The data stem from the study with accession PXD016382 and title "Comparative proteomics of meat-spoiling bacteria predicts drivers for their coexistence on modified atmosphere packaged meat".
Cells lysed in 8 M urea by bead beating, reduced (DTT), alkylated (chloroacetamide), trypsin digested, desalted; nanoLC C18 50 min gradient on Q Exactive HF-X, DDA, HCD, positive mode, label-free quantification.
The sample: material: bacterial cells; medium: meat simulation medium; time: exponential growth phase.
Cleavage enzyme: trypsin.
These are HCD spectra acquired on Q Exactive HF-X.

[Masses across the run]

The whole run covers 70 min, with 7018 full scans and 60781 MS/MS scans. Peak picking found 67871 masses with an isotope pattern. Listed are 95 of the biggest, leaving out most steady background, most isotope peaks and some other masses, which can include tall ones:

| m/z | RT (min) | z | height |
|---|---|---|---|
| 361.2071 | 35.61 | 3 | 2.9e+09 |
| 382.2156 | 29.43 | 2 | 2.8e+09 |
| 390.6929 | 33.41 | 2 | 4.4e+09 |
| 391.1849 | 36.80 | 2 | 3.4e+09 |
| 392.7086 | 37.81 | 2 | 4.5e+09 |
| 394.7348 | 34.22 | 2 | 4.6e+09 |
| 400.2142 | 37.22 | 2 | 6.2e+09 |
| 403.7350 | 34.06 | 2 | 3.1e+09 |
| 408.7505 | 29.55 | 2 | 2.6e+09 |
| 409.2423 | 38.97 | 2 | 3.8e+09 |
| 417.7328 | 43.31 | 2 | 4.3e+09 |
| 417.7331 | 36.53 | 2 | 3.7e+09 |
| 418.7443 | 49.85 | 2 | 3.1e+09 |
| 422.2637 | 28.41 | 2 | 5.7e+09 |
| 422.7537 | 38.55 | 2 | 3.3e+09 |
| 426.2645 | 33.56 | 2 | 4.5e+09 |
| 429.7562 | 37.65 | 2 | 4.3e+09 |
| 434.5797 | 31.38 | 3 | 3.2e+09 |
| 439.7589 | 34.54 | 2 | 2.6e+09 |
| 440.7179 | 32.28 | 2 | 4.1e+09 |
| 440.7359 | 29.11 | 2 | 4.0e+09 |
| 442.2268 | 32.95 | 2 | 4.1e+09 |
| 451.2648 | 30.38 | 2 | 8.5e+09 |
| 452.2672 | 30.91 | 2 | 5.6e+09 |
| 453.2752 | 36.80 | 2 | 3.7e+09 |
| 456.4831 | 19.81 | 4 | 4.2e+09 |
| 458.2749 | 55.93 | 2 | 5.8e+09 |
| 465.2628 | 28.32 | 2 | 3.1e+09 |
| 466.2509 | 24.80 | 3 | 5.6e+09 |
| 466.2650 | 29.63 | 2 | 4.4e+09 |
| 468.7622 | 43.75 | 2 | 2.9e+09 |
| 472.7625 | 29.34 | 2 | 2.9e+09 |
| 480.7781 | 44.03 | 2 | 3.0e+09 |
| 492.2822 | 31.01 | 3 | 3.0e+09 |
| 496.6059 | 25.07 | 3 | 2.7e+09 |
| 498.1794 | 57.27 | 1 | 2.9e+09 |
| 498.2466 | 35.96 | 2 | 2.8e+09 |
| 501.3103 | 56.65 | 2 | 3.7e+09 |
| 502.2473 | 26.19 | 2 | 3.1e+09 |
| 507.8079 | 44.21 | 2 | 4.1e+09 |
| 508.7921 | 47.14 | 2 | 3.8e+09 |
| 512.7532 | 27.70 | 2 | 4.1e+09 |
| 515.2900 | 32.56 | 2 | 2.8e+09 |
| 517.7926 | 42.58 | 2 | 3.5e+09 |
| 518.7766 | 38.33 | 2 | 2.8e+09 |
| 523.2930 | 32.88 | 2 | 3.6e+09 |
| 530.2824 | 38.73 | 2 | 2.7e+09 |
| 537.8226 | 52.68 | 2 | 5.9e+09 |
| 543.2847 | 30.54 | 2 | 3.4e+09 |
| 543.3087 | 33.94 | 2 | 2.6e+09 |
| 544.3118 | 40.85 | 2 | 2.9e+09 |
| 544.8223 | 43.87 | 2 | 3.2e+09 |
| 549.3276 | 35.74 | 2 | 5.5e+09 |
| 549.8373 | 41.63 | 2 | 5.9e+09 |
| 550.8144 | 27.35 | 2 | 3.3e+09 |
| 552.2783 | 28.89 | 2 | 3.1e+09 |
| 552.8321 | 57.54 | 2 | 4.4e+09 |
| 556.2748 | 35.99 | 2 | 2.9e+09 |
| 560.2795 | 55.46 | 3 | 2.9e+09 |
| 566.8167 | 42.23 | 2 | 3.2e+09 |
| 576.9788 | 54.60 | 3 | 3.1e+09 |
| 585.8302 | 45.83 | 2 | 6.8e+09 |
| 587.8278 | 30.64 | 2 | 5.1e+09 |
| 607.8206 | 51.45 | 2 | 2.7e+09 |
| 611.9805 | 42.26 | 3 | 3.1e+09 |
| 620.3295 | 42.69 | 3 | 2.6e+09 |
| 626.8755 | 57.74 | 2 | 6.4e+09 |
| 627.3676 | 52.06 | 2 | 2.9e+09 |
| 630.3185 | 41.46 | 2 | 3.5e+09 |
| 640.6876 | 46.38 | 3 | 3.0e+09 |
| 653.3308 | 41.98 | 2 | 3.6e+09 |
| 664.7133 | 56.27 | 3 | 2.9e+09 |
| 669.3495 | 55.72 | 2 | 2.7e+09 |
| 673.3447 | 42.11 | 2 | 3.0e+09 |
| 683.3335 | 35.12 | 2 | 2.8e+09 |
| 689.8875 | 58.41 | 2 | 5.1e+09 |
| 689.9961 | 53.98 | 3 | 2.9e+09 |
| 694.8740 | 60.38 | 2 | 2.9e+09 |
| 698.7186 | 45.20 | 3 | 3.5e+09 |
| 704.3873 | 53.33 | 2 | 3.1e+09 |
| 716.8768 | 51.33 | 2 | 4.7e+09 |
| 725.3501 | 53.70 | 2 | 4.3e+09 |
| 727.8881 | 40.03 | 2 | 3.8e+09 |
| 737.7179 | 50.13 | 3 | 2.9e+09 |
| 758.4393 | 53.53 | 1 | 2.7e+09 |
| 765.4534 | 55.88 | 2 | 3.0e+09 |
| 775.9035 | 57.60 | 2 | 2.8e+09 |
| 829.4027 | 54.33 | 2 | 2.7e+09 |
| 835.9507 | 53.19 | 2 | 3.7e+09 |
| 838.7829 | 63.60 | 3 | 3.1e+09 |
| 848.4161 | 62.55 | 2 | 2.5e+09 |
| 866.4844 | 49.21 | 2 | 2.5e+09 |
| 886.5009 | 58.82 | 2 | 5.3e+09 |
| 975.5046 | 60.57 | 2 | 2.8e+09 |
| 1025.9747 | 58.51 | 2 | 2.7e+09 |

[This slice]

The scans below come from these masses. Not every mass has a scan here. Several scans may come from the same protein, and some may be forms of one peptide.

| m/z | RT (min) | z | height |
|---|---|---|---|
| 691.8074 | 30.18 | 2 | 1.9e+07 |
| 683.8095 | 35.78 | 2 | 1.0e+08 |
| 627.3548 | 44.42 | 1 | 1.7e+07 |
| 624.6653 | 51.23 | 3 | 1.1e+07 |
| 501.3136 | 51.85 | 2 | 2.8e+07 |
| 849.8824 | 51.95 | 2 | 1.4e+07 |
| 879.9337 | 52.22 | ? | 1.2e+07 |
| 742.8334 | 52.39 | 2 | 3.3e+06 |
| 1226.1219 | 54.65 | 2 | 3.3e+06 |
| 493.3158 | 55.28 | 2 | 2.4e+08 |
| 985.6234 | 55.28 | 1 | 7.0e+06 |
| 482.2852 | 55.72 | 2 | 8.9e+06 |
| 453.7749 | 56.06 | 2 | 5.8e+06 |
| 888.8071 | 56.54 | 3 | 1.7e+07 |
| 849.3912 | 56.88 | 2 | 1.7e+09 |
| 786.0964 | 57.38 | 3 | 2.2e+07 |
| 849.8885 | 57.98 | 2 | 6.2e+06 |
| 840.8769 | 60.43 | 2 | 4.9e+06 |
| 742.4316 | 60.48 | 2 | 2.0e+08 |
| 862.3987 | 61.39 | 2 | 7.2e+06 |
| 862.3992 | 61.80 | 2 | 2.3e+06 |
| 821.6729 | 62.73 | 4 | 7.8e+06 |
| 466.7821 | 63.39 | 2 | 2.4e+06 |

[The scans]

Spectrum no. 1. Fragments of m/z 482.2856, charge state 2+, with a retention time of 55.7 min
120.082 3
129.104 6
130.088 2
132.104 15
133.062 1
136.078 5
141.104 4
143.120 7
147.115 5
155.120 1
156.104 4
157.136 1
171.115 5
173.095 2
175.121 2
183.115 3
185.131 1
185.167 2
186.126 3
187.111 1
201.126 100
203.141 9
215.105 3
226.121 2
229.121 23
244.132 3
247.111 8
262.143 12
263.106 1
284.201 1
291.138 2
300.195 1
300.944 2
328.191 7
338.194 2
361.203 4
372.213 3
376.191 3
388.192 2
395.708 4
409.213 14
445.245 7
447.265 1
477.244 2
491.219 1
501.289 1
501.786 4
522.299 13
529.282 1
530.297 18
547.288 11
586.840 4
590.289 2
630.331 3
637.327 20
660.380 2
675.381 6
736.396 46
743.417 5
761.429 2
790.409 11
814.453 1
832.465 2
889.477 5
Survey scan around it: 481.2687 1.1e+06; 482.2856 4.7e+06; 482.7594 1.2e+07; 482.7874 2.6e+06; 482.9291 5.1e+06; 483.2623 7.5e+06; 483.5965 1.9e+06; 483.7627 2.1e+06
Best hit: (cam)-KVFDLTAL, very low; KVFD(cam)LTAL, very low
Same sequence; the site is what is uncertain.
From: Alcohol dehydrogenase (adhP, A0AB35G155), if the peptide is right
Identified fragments (first sequence): [(120.082, "imm. F"), (132.104, "y1"), (185.131, "y2-H2O"), (186.126, "b1"), (203.141, "y2"), (372.213, "b6-H2O 2+"), (529.282, "b4-H2O"), (660.380, "b5"), (743.417, "b6-H2O"), (761.429, "b6"), (814.453, "b7-H2O"), (832.465, "b7")]

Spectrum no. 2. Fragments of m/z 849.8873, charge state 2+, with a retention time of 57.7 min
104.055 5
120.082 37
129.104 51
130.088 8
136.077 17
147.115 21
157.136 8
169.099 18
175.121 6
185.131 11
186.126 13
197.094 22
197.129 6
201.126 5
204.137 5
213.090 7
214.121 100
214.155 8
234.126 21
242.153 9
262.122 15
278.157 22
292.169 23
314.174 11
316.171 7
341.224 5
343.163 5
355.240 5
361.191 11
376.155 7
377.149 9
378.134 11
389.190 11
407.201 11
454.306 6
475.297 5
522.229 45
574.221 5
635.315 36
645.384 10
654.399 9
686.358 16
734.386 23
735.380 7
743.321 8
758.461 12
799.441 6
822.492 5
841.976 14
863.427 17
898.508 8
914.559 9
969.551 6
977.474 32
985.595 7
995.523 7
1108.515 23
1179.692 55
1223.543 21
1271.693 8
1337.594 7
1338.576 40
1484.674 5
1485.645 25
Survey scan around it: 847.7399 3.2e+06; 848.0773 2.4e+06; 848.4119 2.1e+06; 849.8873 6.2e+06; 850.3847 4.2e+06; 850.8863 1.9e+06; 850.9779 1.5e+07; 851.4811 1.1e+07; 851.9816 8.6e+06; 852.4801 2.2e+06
Best hit: VNFN(deam)DMNEVIDEMK, very high
From: Alcohol dehydrogenase (adhP, A0AB35G155)
Identified fragments: [(104.055, "imm. M"), (120.082, "imm. F"), (129.104, "y1-H2O"), (130.088, "y1-NH3"), (147.115, "y1"), (186.126, "a2"), (197.094, "b2-NH3"), (214.121, "b2"), (234.126, "int(NF-CO)"), (262.122, "int(NF)"), (278.157, "y2"), (343.163, "int(NEV)"), (361.191, "b3"), (377.149, "int(NFN(deam))"), (378.134, "int(FN(deam)D)"), (389.190, "y3-H2O"), (407.201, "y3"), (522.229, "y4"), (574.221, "b5-NH3"), (635.315, "y5"), (734.386, "y6"), (743.321, "y12 2+"), (863.427, "y7"), (977.474, "y8"), (1108.515, "y9"), (1223.543, "y10"), (1338.576, "y11"), (1485.645, "y12")]

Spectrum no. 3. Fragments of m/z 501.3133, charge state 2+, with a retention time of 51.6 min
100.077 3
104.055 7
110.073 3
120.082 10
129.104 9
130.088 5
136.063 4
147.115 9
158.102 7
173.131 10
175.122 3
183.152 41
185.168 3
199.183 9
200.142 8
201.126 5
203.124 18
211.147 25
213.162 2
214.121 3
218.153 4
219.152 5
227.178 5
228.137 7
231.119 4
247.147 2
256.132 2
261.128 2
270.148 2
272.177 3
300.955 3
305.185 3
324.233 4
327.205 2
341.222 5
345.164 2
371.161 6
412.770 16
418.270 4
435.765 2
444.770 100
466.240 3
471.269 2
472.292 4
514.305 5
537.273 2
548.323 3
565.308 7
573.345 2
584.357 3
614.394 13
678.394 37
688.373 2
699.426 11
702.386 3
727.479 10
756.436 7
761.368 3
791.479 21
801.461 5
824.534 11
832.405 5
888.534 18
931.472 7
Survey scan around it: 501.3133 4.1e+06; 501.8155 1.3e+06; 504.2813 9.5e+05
Best hit: IPILM(ox)LSAK, very high
From: Response regulator transcription factor (KII88_02660, A0AB35FYC8)
Identified fragments: [(104.055, "imm. M"), (129.104, "y1-H2O"), (130.088, "y1-NH3"), (147.115, "y1"), (183.152, "a2"), (199.183, "int(IL-CO)"), (200.142, "y2-H2O"), (201.126, "y2-NH3"), (211.147, "b2"), (218.153, "y2"), (227.178, "int(IL)"), (261.128, "int(LM(ox))"), (305.185, "y3"), (324.233, "b3"), (412.770, "y8-CH4SO 2+"), (418.270, "y4"), (435.765, "y8-H2O 2+"), (444.770, "y8 2+"), (471.269, "int(PILM(ox))"), (565.308, "y5"), (584.357, "b5"), (614.394, "y6-CH4SO"), (678.394, "y6"), (727.479, "y7-CH4SO"), (791.479, "y7"), (824.534, "y8-CH4SO"), (888.534, "y8")]

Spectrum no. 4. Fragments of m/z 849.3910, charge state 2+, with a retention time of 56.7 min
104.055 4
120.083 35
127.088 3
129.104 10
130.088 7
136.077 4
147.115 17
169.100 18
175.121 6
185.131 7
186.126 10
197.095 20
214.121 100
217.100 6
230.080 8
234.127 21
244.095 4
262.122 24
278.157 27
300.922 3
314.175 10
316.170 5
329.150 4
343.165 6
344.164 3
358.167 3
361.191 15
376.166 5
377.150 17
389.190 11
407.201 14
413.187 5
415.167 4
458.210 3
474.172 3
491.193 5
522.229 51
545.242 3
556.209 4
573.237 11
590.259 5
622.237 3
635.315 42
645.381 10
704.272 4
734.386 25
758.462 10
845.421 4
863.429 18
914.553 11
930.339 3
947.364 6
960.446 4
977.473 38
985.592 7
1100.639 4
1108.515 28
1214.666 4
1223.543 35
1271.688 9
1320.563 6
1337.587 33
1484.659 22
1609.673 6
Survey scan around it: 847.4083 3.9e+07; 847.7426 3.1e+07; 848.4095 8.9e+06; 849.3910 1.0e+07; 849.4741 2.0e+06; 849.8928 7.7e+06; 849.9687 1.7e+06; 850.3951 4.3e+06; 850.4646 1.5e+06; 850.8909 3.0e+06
Relative to scan 2, the neutral mass is about 0.99 Da lighter. Recurring here: that scan's y3, y4, y5, y6, y7, y8, y9 and y10. Shifted by that mass: that scan's y11 to 1337.587, y12 to 1484.659.
Best hit: VNFNDMNEVIDEMK, very high
From: Alcohol dehydrogenase (adhP, A0AB35G155)
Identified fragments: [(104.055, "imm. M"), (120.083, "imm. F"), (129.104, "y1-H2O"), (130.088, "y1-NH3"), (147.115, "y1"), (186.126, "a2"), (197.095, "b2-NH3"), (214.121, "b2"), (230.080, "int(ND)"), (234.127, "int(NF-CO)"), (244.095, "int(NE)"), (262.122, "int(NF)"), (278.157, "y2"), (343.165, "int(NEV)"), (344.164, "b3-NH3"), (358.167, "int(IDE)"), (361.191, "b3"), (376.166, "int(NFN)"), (377.150, "int(FND)"), (389.190, "y3-H2O"), (407.201, "y3"), (458.210, "b4-NH3"), (491.193, "int(NFND)"), (522.229, "y4"), (573.237, "b5-NH3"), (590.259, "b5"), (635.315, "y5"), (734.386, "y6"), (845.421, "y7-H2O"), (863.429, "y7"), (947.364, "b8-NH3"), (960.446, "y8-NH3"), (977.473, "y8"), (1108.515, "y9"), (1223.543, "y10"), (1320.563, "y11-NH3"), (1337.587, "y11"), (1484.659, "y12")]

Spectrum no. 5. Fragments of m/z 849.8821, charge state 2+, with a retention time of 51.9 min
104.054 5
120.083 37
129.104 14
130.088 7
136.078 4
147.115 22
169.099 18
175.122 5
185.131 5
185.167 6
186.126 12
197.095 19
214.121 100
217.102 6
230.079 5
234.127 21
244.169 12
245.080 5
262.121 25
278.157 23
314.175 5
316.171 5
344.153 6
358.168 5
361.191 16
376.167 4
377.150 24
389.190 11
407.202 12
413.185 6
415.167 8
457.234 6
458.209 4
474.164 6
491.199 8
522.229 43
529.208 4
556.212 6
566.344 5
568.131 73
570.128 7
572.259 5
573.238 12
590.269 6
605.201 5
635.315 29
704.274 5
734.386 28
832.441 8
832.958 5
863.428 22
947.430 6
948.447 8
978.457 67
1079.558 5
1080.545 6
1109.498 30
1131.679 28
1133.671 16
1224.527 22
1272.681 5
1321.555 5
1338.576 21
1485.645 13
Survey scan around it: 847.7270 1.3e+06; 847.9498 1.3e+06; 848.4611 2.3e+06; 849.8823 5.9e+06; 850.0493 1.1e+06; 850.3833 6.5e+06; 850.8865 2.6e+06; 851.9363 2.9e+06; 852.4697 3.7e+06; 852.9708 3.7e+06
The same precursor as scan 2, but 6 min earlier. A modification may sit on another residue here, which would move the fragments between the two sites. Recurring here: that scan's y2, y3, y4, y5, y6, y7, y11 and y12.
Best hit: VNFNDMN(deam)EVIDEMK, very high
From: Alcohol dehydrogenase (adhP, A0AB35G155)
Identified fragments: [(104.054, "imm. M"), (120.083, "imm. F"), (129.104, "y1-H2O"), (130.088, "y1-NH3"), (147.115, "y1"), (186.126, "a2"), (197.095, "b2-NH3"), (214.121, "b2"), (230.079, "int(ND)"), (234.127, "int(NF-CO)"), (245.080, "int(N(deam)E)"), (262.121, "int(NF)"), (278.157, "y2"), (358.168, "int(IDE)"), (361.191, "b3"), (376.167, "int(NFN)"), (377.150, "int(FND)"), (389.190, "y3-H2O"), (407.202, "y3"), (457.234, "int(N(deam)EVI)"), (458.209, "b4-NH3"), (522.229, "y4"), (572.259, "b5-H2O"), (573.238, "b5-NH3"), (590.269, "b5"), (635.315, "y5"), (704.274, "b6-NH3"), (734.386, "y6"), (863.428, "y7"), (978.457, "y8"), (1109.498, "y9"), (1224.527, "y10"), (1321.555, "y11-NH3"), (1338.576, "y11"), (1485.645, "y12")]

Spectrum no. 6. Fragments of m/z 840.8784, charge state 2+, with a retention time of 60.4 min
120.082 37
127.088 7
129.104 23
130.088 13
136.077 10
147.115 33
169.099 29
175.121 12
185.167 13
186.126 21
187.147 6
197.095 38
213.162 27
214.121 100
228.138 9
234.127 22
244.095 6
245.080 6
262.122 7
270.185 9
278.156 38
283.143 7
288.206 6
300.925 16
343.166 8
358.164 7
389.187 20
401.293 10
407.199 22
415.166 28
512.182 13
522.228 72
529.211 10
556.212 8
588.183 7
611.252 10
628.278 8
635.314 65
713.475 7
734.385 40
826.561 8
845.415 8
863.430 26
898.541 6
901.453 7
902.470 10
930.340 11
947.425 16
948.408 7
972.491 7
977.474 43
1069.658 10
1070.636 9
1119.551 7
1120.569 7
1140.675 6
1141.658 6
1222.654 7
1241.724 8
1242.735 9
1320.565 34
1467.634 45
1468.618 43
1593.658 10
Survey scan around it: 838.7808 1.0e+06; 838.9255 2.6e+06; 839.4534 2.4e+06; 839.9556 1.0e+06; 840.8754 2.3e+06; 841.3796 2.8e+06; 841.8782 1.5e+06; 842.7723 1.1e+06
Relative to scan 4, this peptide measures about 17.03 Da lighter. Recurring here: that scan's y1, y2, y3, y4, y5, y6, y7 and y8. Moved by the same mass: scan 4's y11 to 1320.565, y12 to 1467.634.
Best hit: VNFN(-nh3)DMNEVIDEMK, moderate
From: Alcohol dehydrogenase (adhP, A0AB35G155), if the peptide is right
Identified fragments: [(120.082, "imm. F"), (129.104, "y1-H2O"), (130.088, "y1-NH3"), (147.115, "y1"), (185.167, "int(VI-CO)"), (186.126, "a2"), (197.095, "b2-NH3"), (213.162, "int(VI)"), (214.121, "b2"), (234.127, "int(NF-CO)"), (244.095, "int(NE)"), (245.080, "int(DE)"), (262.122, "int(NF)"), (278.156, "y2"), (343.166, "int(NEV)"), (358.164, "int(IDE)"), (389.187, "y3-H2O"), (407.199, "y3"), (522.228, "y4"), (556.212, "b5-NH3"), (635.314, "y5"), (734.385, "y6"), (845.415, "y7-H2O"), (863.430, "y7"), (930.340, "b8-NH3"), (977.474, "y8"), (1320.565, "y11"), (1467.634, "y12")]

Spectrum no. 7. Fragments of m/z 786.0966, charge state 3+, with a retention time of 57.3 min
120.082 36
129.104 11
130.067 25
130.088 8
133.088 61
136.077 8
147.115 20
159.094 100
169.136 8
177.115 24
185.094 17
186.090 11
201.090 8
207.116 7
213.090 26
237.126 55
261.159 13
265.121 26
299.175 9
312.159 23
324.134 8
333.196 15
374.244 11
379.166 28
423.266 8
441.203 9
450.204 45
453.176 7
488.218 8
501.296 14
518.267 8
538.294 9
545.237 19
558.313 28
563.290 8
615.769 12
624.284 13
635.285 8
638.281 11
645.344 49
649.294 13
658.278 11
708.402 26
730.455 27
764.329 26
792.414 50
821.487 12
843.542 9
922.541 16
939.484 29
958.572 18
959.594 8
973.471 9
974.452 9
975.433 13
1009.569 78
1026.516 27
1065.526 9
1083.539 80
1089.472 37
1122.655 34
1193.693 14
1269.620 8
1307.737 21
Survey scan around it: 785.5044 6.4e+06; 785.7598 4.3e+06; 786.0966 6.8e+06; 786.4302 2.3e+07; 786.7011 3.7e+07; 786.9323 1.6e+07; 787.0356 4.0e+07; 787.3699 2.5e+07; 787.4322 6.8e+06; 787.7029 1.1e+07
Best hit: AENSVQDKTPDVLDIGSLVINK with an M+1 precursor, high
From: Response regulator transcription factor (KII88_02660, A0AB35FYC8)
Identified fragments: [(129.104, "y1-H2O"), (130.088, "y1-NH3"), (147.115, "y1"), (201.090, "b2"), (261.159, "y2"), (374.244, "y3"), (730.455, "y7"), (843.542, "y8"), (958.572, "y9"), (973.471, "b9")]

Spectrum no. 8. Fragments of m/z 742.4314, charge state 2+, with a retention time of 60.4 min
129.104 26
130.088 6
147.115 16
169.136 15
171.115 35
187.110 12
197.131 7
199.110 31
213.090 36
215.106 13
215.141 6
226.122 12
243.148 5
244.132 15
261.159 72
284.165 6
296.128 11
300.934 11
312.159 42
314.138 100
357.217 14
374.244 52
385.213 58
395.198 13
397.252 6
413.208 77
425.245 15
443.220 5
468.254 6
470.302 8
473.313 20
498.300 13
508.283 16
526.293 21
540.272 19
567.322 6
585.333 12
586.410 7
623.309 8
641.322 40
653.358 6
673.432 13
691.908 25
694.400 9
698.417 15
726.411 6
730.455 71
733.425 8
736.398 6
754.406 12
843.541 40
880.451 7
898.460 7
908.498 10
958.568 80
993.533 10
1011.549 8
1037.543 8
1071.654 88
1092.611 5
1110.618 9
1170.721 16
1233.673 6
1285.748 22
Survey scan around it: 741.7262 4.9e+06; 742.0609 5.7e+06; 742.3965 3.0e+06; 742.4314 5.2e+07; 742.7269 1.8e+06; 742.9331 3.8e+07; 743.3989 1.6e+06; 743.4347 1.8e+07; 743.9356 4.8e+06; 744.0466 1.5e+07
Best hit: TPDVLDIGSLVINK, very high
From: Response regulator transcription factor (KII88_02660, A0AB35FYC8)
Identified fragments: [(129.104, "y1-H2O"), (130.088, "y1-NH3"), (147.115, "y1"), (171.115, "a2"), (187.110, "int(DV-CO)"), (199.110, "b2"), (213.090, "int(PD)"), (215.106, "int(DV)"), (243.148, "y2-H2O"), (244.132, "y2-NH3"), (261.159, "y2"), (296.128, "b3-H2O"), (312.159, "int(PDV)"), (314.138, "b3"), (357.217, "y3-NH3"), (374.244, "y3"), (385.213, "a4"), (395.198, "b4-H2O"), (413.208, "b4"), (425.245, "int(PDVL)"), (443.220, "int(DVLD)"), (473.313, "y4"), (498.300, "a5"), (508.283, "b5-H2O"), (526.293, "b5"), (540.272, "int(PDVLD)"), (623.309, "b6-H2O"), (641.322, "b6"), (653.358, "int(PDVLDI)"), (673.432, "y6"), (691.908, "y13 2+"), (726.411, "a7"), (730.455, "y7"), (733.425, "precursor-H2O 2+"), (736.398, "b7-H2O"), (754.406, "b7"), (843.541, "y8"), (880.451, "b9-H2O"), (898.460, "b9"), (958.568, "y9"), (993.533, "b10-H2O"), (1011.549, "b10"), (1071.654, "y10"), (1092.611, "b11-H2O"), (1110.618, "b11"), (1170.721, "y11"), (1285.748, "y12")]

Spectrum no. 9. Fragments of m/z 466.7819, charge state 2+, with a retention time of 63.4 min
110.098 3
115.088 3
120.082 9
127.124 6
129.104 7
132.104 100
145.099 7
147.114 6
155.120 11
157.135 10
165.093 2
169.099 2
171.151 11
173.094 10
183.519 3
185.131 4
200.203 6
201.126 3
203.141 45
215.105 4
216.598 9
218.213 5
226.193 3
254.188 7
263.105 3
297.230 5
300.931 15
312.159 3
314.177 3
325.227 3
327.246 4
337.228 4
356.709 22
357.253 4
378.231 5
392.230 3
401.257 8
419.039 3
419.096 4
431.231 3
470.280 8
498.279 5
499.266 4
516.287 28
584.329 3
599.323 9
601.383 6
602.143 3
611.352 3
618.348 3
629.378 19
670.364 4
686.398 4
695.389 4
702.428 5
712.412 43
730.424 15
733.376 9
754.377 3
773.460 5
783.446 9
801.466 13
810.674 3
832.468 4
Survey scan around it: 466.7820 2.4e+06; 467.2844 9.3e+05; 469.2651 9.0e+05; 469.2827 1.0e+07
Best hit: (+26)-KVFDLTAL, moderate
From: Alcohol dehydrogenase (adhP, A0AB35G155), if the peptide is right
Identified fragments: [(120.082, "imm. F"), (127.124, "a1"), (132.104, "y1"), (145.099, "int(TA-CO)"), (155.120, "b1"), (173.094, "int(TA)"), (185.131, "y2-H2O"), (203.141, "y2"), (226.193, "a2"), (254.188, "b2"), (263.105, "int(FD)"), (356.709, "b6-H2O 2+"), (392.230, "b7-H2O 2+"), (401.257, "b3"), (498.279, "b4-H2O"), (499.266, "b4-NH3"), (516.287, "b4"), (611.352, "b5-H2O"), (629.378, "b5"), (702.428, "a6"), (712.412, "b6-H2O"), (730.424, "b6"), (783.446, "b7-H2O"), (801.466, "b7")]

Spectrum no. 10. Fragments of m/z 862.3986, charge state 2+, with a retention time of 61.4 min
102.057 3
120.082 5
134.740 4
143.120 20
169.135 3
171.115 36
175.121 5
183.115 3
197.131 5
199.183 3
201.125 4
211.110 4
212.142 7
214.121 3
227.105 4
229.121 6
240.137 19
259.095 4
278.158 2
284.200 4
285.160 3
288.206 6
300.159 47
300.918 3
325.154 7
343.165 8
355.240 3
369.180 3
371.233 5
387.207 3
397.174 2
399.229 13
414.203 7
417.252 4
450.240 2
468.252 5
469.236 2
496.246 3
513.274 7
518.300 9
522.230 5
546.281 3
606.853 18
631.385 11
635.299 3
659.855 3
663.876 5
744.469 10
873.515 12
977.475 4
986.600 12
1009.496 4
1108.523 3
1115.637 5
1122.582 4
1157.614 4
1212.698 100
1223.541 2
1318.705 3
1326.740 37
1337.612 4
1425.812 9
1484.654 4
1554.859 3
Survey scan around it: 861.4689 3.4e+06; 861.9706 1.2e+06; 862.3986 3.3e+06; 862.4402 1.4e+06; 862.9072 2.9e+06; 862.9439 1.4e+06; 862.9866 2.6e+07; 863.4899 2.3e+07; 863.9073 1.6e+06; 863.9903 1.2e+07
Best hit: (+26)-VNFNDMNEVIDEMK, low
From: Alcohol dehydrogenase (adhP, A0AB35G155), if the peptide is right
Identified fragments: [(102.057, "imm. E"), (120.082, "imm. F"), (212.142, "a2"), (240.137, "b2"), (278.158, "y2"), (387.207, "b3"), (522.230, "y4"), (977.475, "y8"), (1108.523, "y9"), (1223.541, "y10"), (1484.654, "y12")]

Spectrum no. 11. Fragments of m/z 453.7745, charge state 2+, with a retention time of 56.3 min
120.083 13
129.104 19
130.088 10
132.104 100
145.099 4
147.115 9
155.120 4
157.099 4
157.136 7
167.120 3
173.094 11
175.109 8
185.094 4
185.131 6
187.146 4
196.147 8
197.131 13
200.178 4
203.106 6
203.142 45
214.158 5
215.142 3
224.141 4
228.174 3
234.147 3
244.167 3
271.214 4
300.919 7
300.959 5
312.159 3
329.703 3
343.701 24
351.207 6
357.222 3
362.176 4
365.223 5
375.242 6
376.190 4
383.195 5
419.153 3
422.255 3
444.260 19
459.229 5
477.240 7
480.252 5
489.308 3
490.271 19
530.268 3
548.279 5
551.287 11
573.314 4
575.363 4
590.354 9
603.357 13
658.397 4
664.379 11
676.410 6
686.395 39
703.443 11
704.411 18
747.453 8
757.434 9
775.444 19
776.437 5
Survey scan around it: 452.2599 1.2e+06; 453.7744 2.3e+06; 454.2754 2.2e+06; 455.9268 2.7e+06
Best hit: KVFDLTAL, very high
From: Alcohol dehydrogenase (adhP, A0AB35G155)
Identified fragments: [(120.083, "imm. F"), (132.104, "y1"), (145.099, "int(TA-CO)"), (173.094, "int(TA)"), (185.131, "y2-H2O"), (187.146, "int(LT-CO)"), (197.131, "int(LT-H2O)"), (200.178, "a2"), (203.142, "y2"), (215.142, "int(LT)"), (228.174, "b2"), (343.701, "b6-H2O 2+"), (362.176, "int(VFD)"), (375.242, "b3"), (376.190, "int(FDL)"), (477.240, "int(FDLT)"), (490.271, "b4"), (575.363, "a5"), (603.357, "b5"), (676.410, "a6"), (686.395, "b6-H2O"), (704.411, "b6"), (747.453, "a7"), (757.434, "b7-H2O"), (775.444, "b7")]

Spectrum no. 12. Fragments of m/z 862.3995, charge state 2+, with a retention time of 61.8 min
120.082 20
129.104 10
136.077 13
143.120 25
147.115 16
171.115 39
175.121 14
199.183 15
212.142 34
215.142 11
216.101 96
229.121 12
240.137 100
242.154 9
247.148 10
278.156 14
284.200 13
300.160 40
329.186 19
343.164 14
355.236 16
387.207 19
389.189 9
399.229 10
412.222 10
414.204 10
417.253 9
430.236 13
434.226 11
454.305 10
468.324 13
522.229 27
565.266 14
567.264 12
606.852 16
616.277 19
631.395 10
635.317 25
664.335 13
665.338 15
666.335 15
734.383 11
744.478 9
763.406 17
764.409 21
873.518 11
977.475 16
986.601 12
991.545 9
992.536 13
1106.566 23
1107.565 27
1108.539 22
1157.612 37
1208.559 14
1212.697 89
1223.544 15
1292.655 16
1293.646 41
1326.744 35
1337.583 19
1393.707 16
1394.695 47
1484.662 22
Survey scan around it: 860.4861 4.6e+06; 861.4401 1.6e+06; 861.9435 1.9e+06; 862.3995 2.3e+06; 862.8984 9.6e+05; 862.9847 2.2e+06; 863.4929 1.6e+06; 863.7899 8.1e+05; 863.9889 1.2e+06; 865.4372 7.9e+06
Compared with scan 4, this peptide measures about 26.02 Da heavier. Shared peaks include that scan's y2, y4, y5, y6, y8, y10, y11 and y12. Shifted by that mass: that scan's b2 to 240.137, b3 to 387.207, b5 to 616.277.
Best hit: (+26)-VNFNDMNEVIDEMK, high
From: Alcohol dehydrogenase (adhP, A0AB35G155)
Identified fragments: [(120.082, "imm. F"), (129.104, "y1-H2O"), (147.115, "y1"), (212.142, "a2"), (240.137, "b2"), (278.156, "y2"), (343.164, "int(NEV)"), (387.207, "b3"), (389.189, "y3-H2O"), (522.229, "y4"), (616.277, "b5"), (635.317, "y5"), (734.383, "y6"), (977.475, "y8"), (1223.544, "y10"), (1337.583, "y11"), (1484.662, "y12")]

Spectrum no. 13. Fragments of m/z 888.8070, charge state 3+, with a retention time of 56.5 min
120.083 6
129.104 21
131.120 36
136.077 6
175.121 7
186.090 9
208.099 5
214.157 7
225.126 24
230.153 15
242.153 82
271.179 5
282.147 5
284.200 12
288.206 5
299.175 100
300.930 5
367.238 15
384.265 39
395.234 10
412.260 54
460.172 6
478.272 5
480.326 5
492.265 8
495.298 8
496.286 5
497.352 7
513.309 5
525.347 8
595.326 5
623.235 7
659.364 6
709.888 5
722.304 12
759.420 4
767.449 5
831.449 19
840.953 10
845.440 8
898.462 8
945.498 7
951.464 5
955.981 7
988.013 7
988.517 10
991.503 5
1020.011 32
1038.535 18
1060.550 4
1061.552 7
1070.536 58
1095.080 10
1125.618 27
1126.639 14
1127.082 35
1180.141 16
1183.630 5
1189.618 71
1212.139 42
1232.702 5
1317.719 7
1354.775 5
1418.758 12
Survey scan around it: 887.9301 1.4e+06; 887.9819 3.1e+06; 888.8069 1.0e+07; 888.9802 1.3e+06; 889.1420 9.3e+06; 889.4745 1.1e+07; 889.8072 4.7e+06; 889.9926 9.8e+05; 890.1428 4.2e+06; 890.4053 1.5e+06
Best hit: IQGLITGADDYVTKPFNPLEVM(ox)AR, very high
From: Response regulator transcription factor (KII88_02660, A0AB35FYC8)
Identified fragments: [(120.083, "imm. F"), (136.077, "imm. Y"), (175.121, "y1"), (186.090, "int(QG)"), (214.157, "a2"), (225.126, "b2-NH3"), (230.153, "int(TK)"), (242.153, "b2"), (271.179, "a3"), (282.147, "b3-NH3"), (284.200, "int(GLI)"), (299.175, "b3"), (384.265, "a4"), (395.234, "b4-NH3"), (412.260, "b4"), (492.265, "y4"), (497.352, "a5"), (525.347, "b5"), (659.364, "y11 2+"), (709.888, "y12 2+"), (759.420, "y13 2+"), (767.449, "y7-CH4SO"), (831.449, "y7"), (840.953, "y14 2+"), (898.462, "y15 2+"), (945.498, "y8"), (955.981, "y16 2+"), (988.013, "y18-CH4SO 2+"), (988.517, "y18-CH4SO 2+ isotope"), (991.503, "y17 2+"), (1020.011, "y18 2+"), (1038.535, "y19-CH4SO 2+"), (1070.536, "y19 2+"), (1095.080, "y20-CH4SO 2+"), (1125.618, "y10-CH4SO"), (1127.082, "y20 2+"), (1180.141, "y22-CH4SO 2+"), (1183.630, "y21 2+"), (1189.618, "y10"), (1212.139, "y22 2+"), (1317.719, "y11"), (1418.758, "y12")]

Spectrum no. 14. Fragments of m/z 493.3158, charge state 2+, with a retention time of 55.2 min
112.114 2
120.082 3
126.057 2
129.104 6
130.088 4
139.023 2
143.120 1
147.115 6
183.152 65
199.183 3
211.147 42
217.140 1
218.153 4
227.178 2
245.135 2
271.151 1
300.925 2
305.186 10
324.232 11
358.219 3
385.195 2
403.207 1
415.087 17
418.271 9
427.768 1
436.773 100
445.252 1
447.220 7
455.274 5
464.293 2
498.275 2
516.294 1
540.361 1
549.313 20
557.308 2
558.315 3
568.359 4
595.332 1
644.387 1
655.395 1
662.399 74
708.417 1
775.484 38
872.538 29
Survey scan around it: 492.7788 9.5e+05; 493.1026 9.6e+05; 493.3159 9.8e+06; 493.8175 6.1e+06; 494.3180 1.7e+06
Relative to scan 3, the neutral mass is about 16.00 Da lighter. The peaks in common include that scan's b2, b3, y1, y2, y3 and y4. Moved by the same mass: that scan's b5 to 568.359, y5 to 549.313, y6 to 662.399, y7 to 775.484, y8 to 872.538.
Best hit: IPILMLSAK, very high
From: Response regulator transcription factor (KII88_02660, A0AB35FYC8)
Identified fragments: [(129.104, "y1-H2O"), (130.088, "y1-NH3"), (147.115, "y1"), (183.152, "a2"), (199.183, "int(IL-CO)"), (211.147, "b2"), (217.140, "int(LM-CO)"), (218.153, "y2"), (227.178, "int(IL)"), (245.135, "int(LM)"), (305.186, "y3"), (324.232, "b3"), (358.219, "int(ILM)"), (403.207, "int(MLSA)"), (418.271, "y4"), (427.768, "y8-H2O 2+"), (436.773, "y8 2+"), (445.252, "int(LMLS)"), (455.274, "int(PILM)"), (540.361, "a5"), (549.313, "y5"), (568.359, "b5"), (644.387, "y6-H2O"), (655.395, "int(PILMLS)"), (662.399, "y6"), (775.484, "y7"), (872.538, "y8")]

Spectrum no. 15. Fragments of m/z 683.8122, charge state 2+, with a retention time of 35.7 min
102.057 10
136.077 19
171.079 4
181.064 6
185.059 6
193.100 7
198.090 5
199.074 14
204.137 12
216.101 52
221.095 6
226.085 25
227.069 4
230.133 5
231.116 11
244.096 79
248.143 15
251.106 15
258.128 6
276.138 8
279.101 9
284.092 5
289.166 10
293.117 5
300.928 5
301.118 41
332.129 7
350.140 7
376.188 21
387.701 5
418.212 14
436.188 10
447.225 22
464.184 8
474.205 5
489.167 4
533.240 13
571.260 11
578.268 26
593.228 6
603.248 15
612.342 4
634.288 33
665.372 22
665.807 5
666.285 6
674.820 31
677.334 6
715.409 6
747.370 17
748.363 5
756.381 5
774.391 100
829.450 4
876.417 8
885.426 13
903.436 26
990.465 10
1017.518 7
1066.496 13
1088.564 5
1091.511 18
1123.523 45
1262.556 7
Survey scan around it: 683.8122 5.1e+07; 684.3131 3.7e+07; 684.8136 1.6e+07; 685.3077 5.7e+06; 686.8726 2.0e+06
Best hit: NEGYEPVMAGDGK, very high
From: Response regulator transcription factor (KII88_02660, A0AB35FYC8)
Identified fragments: [(102.057, "imm. E"), (136.077, "imm. Y"), (193.100, "int(GY-CO)"), (204.137, "y2"), (216.101, "a2"), (221.095, "int(GY)"), (226.085, "b2-H2O"), (227.069, "b2-NH3"), (244.096, "b2"), (284.092, "b3-NH3"), (293.117, "int(YE)"), (301.118, "b3"), (376.188, "y4"), (387.701, "y8 2+"), (436.188, "a4"), (447.225, "y5"), (464.184, "b4"), (571.260, "int(PVMAGD)"), (578.268, "y6"), (593.228, "b5"), (677.334, "y7"), (756.381, "y8-H2O"), (774.391, "y8"), (885.426, "y9-H2O"), (903.436, "y9"), (1066.496, "y10"), (1123.523, "y11")]
Likely also present: DYAGMNPDDIKK/2 at m/z 683.83, with b2 279.101, b3 350.140, y6 715.409, y7 829.450, y9 1017.518

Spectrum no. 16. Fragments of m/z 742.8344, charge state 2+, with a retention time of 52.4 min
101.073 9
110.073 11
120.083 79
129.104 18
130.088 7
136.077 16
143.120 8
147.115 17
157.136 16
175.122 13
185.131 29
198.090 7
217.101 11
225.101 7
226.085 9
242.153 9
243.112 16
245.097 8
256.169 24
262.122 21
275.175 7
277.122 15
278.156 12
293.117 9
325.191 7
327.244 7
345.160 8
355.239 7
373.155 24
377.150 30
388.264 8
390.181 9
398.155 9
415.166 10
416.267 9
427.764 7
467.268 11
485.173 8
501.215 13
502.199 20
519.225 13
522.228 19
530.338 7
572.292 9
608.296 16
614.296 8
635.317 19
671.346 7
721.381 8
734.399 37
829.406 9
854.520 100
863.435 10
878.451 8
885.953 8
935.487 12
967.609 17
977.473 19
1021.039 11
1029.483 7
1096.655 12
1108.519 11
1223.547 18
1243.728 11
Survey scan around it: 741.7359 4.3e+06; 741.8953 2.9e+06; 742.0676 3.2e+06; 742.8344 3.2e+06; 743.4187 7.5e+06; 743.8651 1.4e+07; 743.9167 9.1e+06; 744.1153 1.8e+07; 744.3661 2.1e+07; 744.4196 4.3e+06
Against scan 4, the neutral mass is about 213.11 Da lighter. The peaks in common include scan 4's y1, y2, y4, y5, y7, y8, y9 and y10. Shifted by that mass: scan 4's b5 to 377.150 (b3 here).
Best hit: FNDMNEVIDEMK, very high
From: Alcohol dehydrogenase (adhP, A0AB35G155)
Identified fragments: [(120.083, "imm. F"), (129.104, "y1-H2O"), (130.088, "y1-NH3"), (147.115, "y1"), (245.097, "b2-NH3"), (262.122, "b2"), (278.156, "y2"), (377.150, "b3"), (522.228, "y4"), (635.317, "y5"), (863.435, "y7"), (977.473, "y8"), (1108.519, "y9"), (1223.547, "y10")]

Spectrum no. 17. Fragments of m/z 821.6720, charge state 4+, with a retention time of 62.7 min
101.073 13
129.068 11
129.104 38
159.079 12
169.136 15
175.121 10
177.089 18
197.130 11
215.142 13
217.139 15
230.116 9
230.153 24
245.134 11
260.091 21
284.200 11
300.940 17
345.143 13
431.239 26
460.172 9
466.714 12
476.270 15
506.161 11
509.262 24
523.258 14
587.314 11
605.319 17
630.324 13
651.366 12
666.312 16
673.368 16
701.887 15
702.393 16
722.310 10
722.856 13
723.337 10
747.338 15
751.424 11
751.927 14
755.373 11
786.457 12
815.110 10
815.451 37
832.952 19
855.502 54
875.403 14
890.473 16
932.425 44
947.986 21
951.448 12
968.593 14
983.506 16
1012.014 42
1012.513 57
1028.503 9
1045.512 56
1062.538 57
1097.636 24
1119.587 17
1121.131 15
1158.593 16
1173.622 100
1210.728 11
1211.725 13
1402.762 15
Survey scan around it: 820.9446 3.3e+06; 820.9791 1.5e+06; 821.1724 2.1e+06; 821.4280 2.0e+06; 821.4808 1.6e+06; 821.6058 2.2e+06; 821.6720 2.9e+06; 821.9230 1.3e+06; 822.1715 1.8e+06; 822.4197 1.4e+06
Best hit: SGDMDKIQGLITGADDYVTKPFNPLEVMAR with an M+2 precursor, very high
From: Response regulator transcription factor (KII88_02660, A0AB35FYC8)
Identified fragments: [(101.073, "imm. Q"), (129.068, "int(GA)"), (159.079, "int(TG)"), (175.121, "y1"), (197.130, "int(IT-H2O)"), (215.142, "int(IT)"), (230.116, "int(TGA)"), (230.153, "int(TK)"), (260.091, "b3"), (284.200, "int(GLI)"), (345.143, "int(TGAD)"), (466.714, "b9 2+"), (476.270, "y4"), (506.161, "b5"), (523.258, "b10 2+"), (587.314, "y10 2+"), (605.319, "y5"), (630.324, "b12 2+"), (651.366, "y11 2+"), (701.887, "y12 2+"), (702.393, "y12 2+ isotope"), (747.338, "b7"), (751.424, "y13 2+"), (751.927, "y13 2+ isotope"), (815.451, "y7"), (832.952, "y14 2+"), (875.403, "b8"), (890.473, "y15 2+"), (932.425, "b9"), (947.986, "y16 2+"), (983.506, "y17 2+"), (1012.014, "y18 2+"), (1012.513, "y18 2+ isotope"), (1045.512, "b10"), (1062.538, "y19 2+"), (1158.593, "b11"), (1173.622, "y10"), (1402.762, "y12")]

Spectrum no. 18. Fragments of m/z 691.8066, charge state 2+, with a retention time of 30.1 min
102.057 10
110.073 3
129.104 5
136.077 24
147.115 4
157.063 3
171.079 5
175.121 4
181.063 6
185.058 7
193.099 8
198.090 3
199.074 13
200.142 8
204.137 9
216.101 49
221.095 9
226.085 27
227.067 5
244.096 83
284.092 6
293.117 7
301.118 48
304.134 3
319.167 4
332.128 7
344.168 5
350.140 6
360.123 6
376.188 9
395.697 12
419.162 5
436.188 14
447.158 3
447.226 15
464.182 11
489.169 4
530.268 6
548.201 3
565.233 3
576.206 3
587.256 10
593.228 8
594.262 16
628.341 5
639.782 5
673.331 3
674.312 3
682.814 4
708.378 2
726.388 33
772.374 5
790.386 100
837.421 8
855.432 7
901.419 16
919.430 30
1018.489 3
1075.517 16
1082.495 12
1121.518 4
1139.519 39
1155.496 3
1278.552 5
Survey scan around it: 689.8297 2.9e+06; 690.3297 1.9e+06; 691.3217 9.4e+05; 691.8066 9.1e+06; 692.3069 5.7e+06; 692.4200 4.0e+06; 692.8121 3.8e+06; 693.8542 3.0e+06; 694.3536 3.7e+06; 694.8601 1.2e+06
Relative to scan 15, the neutral mass is about 15.99 Da heavier. The peaks in common include scan 15's b2, b3, b4, b5, y2, y4 and y5. Shifted by that mass, divided by the ion's charge: that scan's y6 to 594.262, y8 to 790.386, y8 2+ to 395.697, y9 to 919.430, y10 to 1082.495.
Best hit: NEGYEPVM(ox)AGDGK, very high
From: Response regulator transcription factor (KII88_02660, A0AB35FYC8)
Identified fragments: [(102.057, "imm. E"), (129.104, "y1-H2O"), (136.077, "imm. Y"), (147.115, "y1"), (193.099, "int(GY-CO)"), (204.137, "y2"), (216.101, "a2"), (221.095, "int(GY)"), (226.085, "b2-H2O"), (227.067, "b2-NH3"), (244.096, "b2"), (284.092, "b3-NH3"), (293.117, "int(YE)"), (301.118, "b3"), (319.167, "y3"), (332.128, "int(EGY-H2O)"), (344.168, "int(PVM(ox))"), (350.140, "int(EGY)"), (376.188, "y4"), (395.697, "y8 2+"), (436.188, "a4"), (447.158, "b4-NH3"), (447.226, "y5"), (464.182, "b4"), (530.268, "y6-CH4SO"), (565.233, "a5"), (576.206, "b5-NH3"), (587.256, "int(PVM(ox)AGD)"), (593.228, "b5"), (594.262, "y6"), (726.388, "y8-CH4SO"), (772.374, "y8-H2O"), (790.386, "y8"), (855.432, "y9-CH4SO"), (901.419, "y9-H2O"), (919.430, "y9"), (1075.517, "y11-CH4SO"), (1082.495, "y10"), (1139.519, "y11")]

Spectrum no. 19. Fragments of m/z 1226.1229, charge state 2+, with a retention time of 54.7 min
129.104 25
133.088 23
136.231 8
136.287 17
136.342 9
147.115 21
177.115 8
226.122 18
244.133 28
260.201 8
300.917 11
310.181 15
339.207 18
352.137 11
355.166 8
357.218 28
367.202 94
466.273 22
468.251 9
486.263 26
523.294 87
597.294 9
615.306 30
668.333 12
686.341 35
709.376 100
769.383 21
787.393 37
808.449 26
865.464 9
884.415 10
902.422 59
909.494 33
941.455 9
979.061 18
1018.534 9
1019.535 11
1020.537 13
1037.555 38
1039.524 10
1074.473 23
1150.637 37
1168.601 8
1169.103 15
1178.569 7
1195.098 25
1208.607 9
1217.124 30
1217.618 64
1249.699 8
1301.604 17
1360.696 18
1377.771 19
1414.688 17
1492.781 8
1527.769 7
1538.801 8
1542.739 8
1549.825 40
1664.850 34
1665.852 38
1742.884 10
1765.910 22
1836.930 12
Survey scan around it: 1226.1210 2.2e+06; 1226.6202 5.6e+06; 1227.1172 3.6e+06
Best hit: DKIEEATN(deam)GDQVIQTVWGVGYK, very high
From: Response regulator transcription factor (KII88_02660, A0AB35FYC8)
Identified fragments: [(129.104, "y1-H2O"), (147.115, "y1"), (226.122, "b2-H2O"), (244.133, "b2"), (310.181, "y2"), (339.207, "b3-H2O"), (357.218, "b3"), (367.202, "y3"), (466.273, "y4"), (468.251, "b4-H2O"), (486.263, "b4"), (523.294, "y5"), (597.294, "b5-H2O"), (615.306, "b5"), (668.333, "b6-H2O"), (686.341, "b6"), (709.376, "y6"), (769.383, "b7-H2O"), (787.393, "b7"), (808.449, "y7"), (884.415, "b8-H2O"), (902.422, "b8"), (909.494, "y8"), (1019.535, "y9-H2O"), (1020.537, "y9-NH3"), (1037.555, "y9"), (1074.473, "b10"), (1150.637, "y10"), (1168.601, "y21 2+"), (1169.103, "y21 2+ isotope"), (1217.124, "precursor-H2O 2+"), (1217.618, "precursor-NH3 2+"), (1249.699, "y11"), (1301.604, "b12"), (1377.771, "y12"), (1414.688, "b13"), (1542.739, "b14"), (1549.825, "y14"), (1664.850, "y15"), (1665.852, "y15 isotope"), (1765.910, "y16"), (1836.930, "y17")]

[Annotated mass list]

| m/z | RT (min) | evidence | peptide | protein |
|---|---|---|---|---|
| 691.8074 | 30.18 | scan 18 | NEGYEPVM(ox)AGDGK | Response regulator transcription factor (A0AB35FYC8) |
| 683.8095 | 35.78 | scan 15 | NEGYEPVMAGDGK | Response regulator transcription factor (A0AB35FYC8) |
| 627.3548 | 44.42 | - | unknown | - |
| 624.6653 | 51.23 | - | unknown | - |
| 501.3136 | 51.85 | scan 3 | IPILM(ox)LSAK | Response regulator transcription factor (A0AB35FYC8) |
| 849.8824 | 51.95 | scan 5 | VNFNDMN(deam)EVIDEMK | adhP |
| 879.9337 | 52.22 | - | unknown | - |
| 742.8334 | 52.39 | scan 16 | FNDMNEVIDEMK | adhP |
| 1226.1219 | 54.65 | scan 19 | DKIEEATN(deam)GDQVIQTVWGVGYK | Response regulator transcription factor (A0AB35FYC8) |
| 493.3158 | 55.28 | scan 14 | IPILMLSAK | Response regulator transcription factor (A0AB35FYC8) |
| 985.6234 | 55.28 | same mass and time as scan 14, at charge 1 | IPILMLSAK | Response regulator transcription factor (A0AB35FYC8) |
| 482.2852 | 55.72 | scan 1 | (cam)-KVFDLTAL (only a guess) | adhP, if the peptide is right |
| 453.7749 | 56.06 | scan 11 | KVFDLTAL | adhP |
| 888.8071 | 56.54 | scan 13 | IQGLITGADDYVTKPFNPLEVM(ox)AR | Response regulator transcription factor (A0AB35FYC8) |
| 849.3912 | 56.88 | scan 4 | VNFNDMNEVIDEMK | adhP |
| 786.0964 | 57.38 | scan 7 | AENSVQDKTPDVLDIGSLVINK with an M+1 precursor | Response regulator transcription factor (A0AB35FYC8) |
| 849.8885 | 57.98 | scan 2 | VNFN(deam)DMNEVIDEMK | adhP |
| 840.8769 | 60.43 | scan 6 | VNFN(-nh3)DMNEVIDEMK (uncertain) | adhP, if the peptide is right |
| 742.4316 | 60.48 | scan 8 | TPDVLDIGSLVINK | Response regulator transcription factor (A0AB35FYC8) |
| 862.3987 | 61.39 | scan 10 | (+26)-VNFNDMNEVIDEMK (only a guess) | adhP, if the peptide is right |
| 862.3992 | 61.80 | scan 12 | (+26)-VNFNDMNEVIDEMK | adhP |
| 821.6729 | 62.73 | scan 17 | SGDMDKIQGLITGADDYVTKPFNPLEVMAR with an M+2 precursor | Response regulator transcription factor (A0AB35FYC8) |
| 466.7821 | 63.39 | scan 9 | (+26)-KVFDLTAL (uncertain) | adhP, if the peptide is right |

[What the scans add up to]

- Scans 2, 4, 5, 11, 12 and 16: 3 peptides of Alcohol dehydrogenase (adhP, A0AB35G155). These scans cover residues 323-336 and 344-351 of its 351 residues. Scans 1, 6, 9 and 10 may belong here too.
- Scans 3, 7, 8, 13, 14, 15, 17, 18 and 19: 7 peptides of Response regulator transcription factor (KII88_02660, A0AB35FYC8). These scans cover residues 22-34, 73-111, 119-140 and 204-225 of its 229 residues.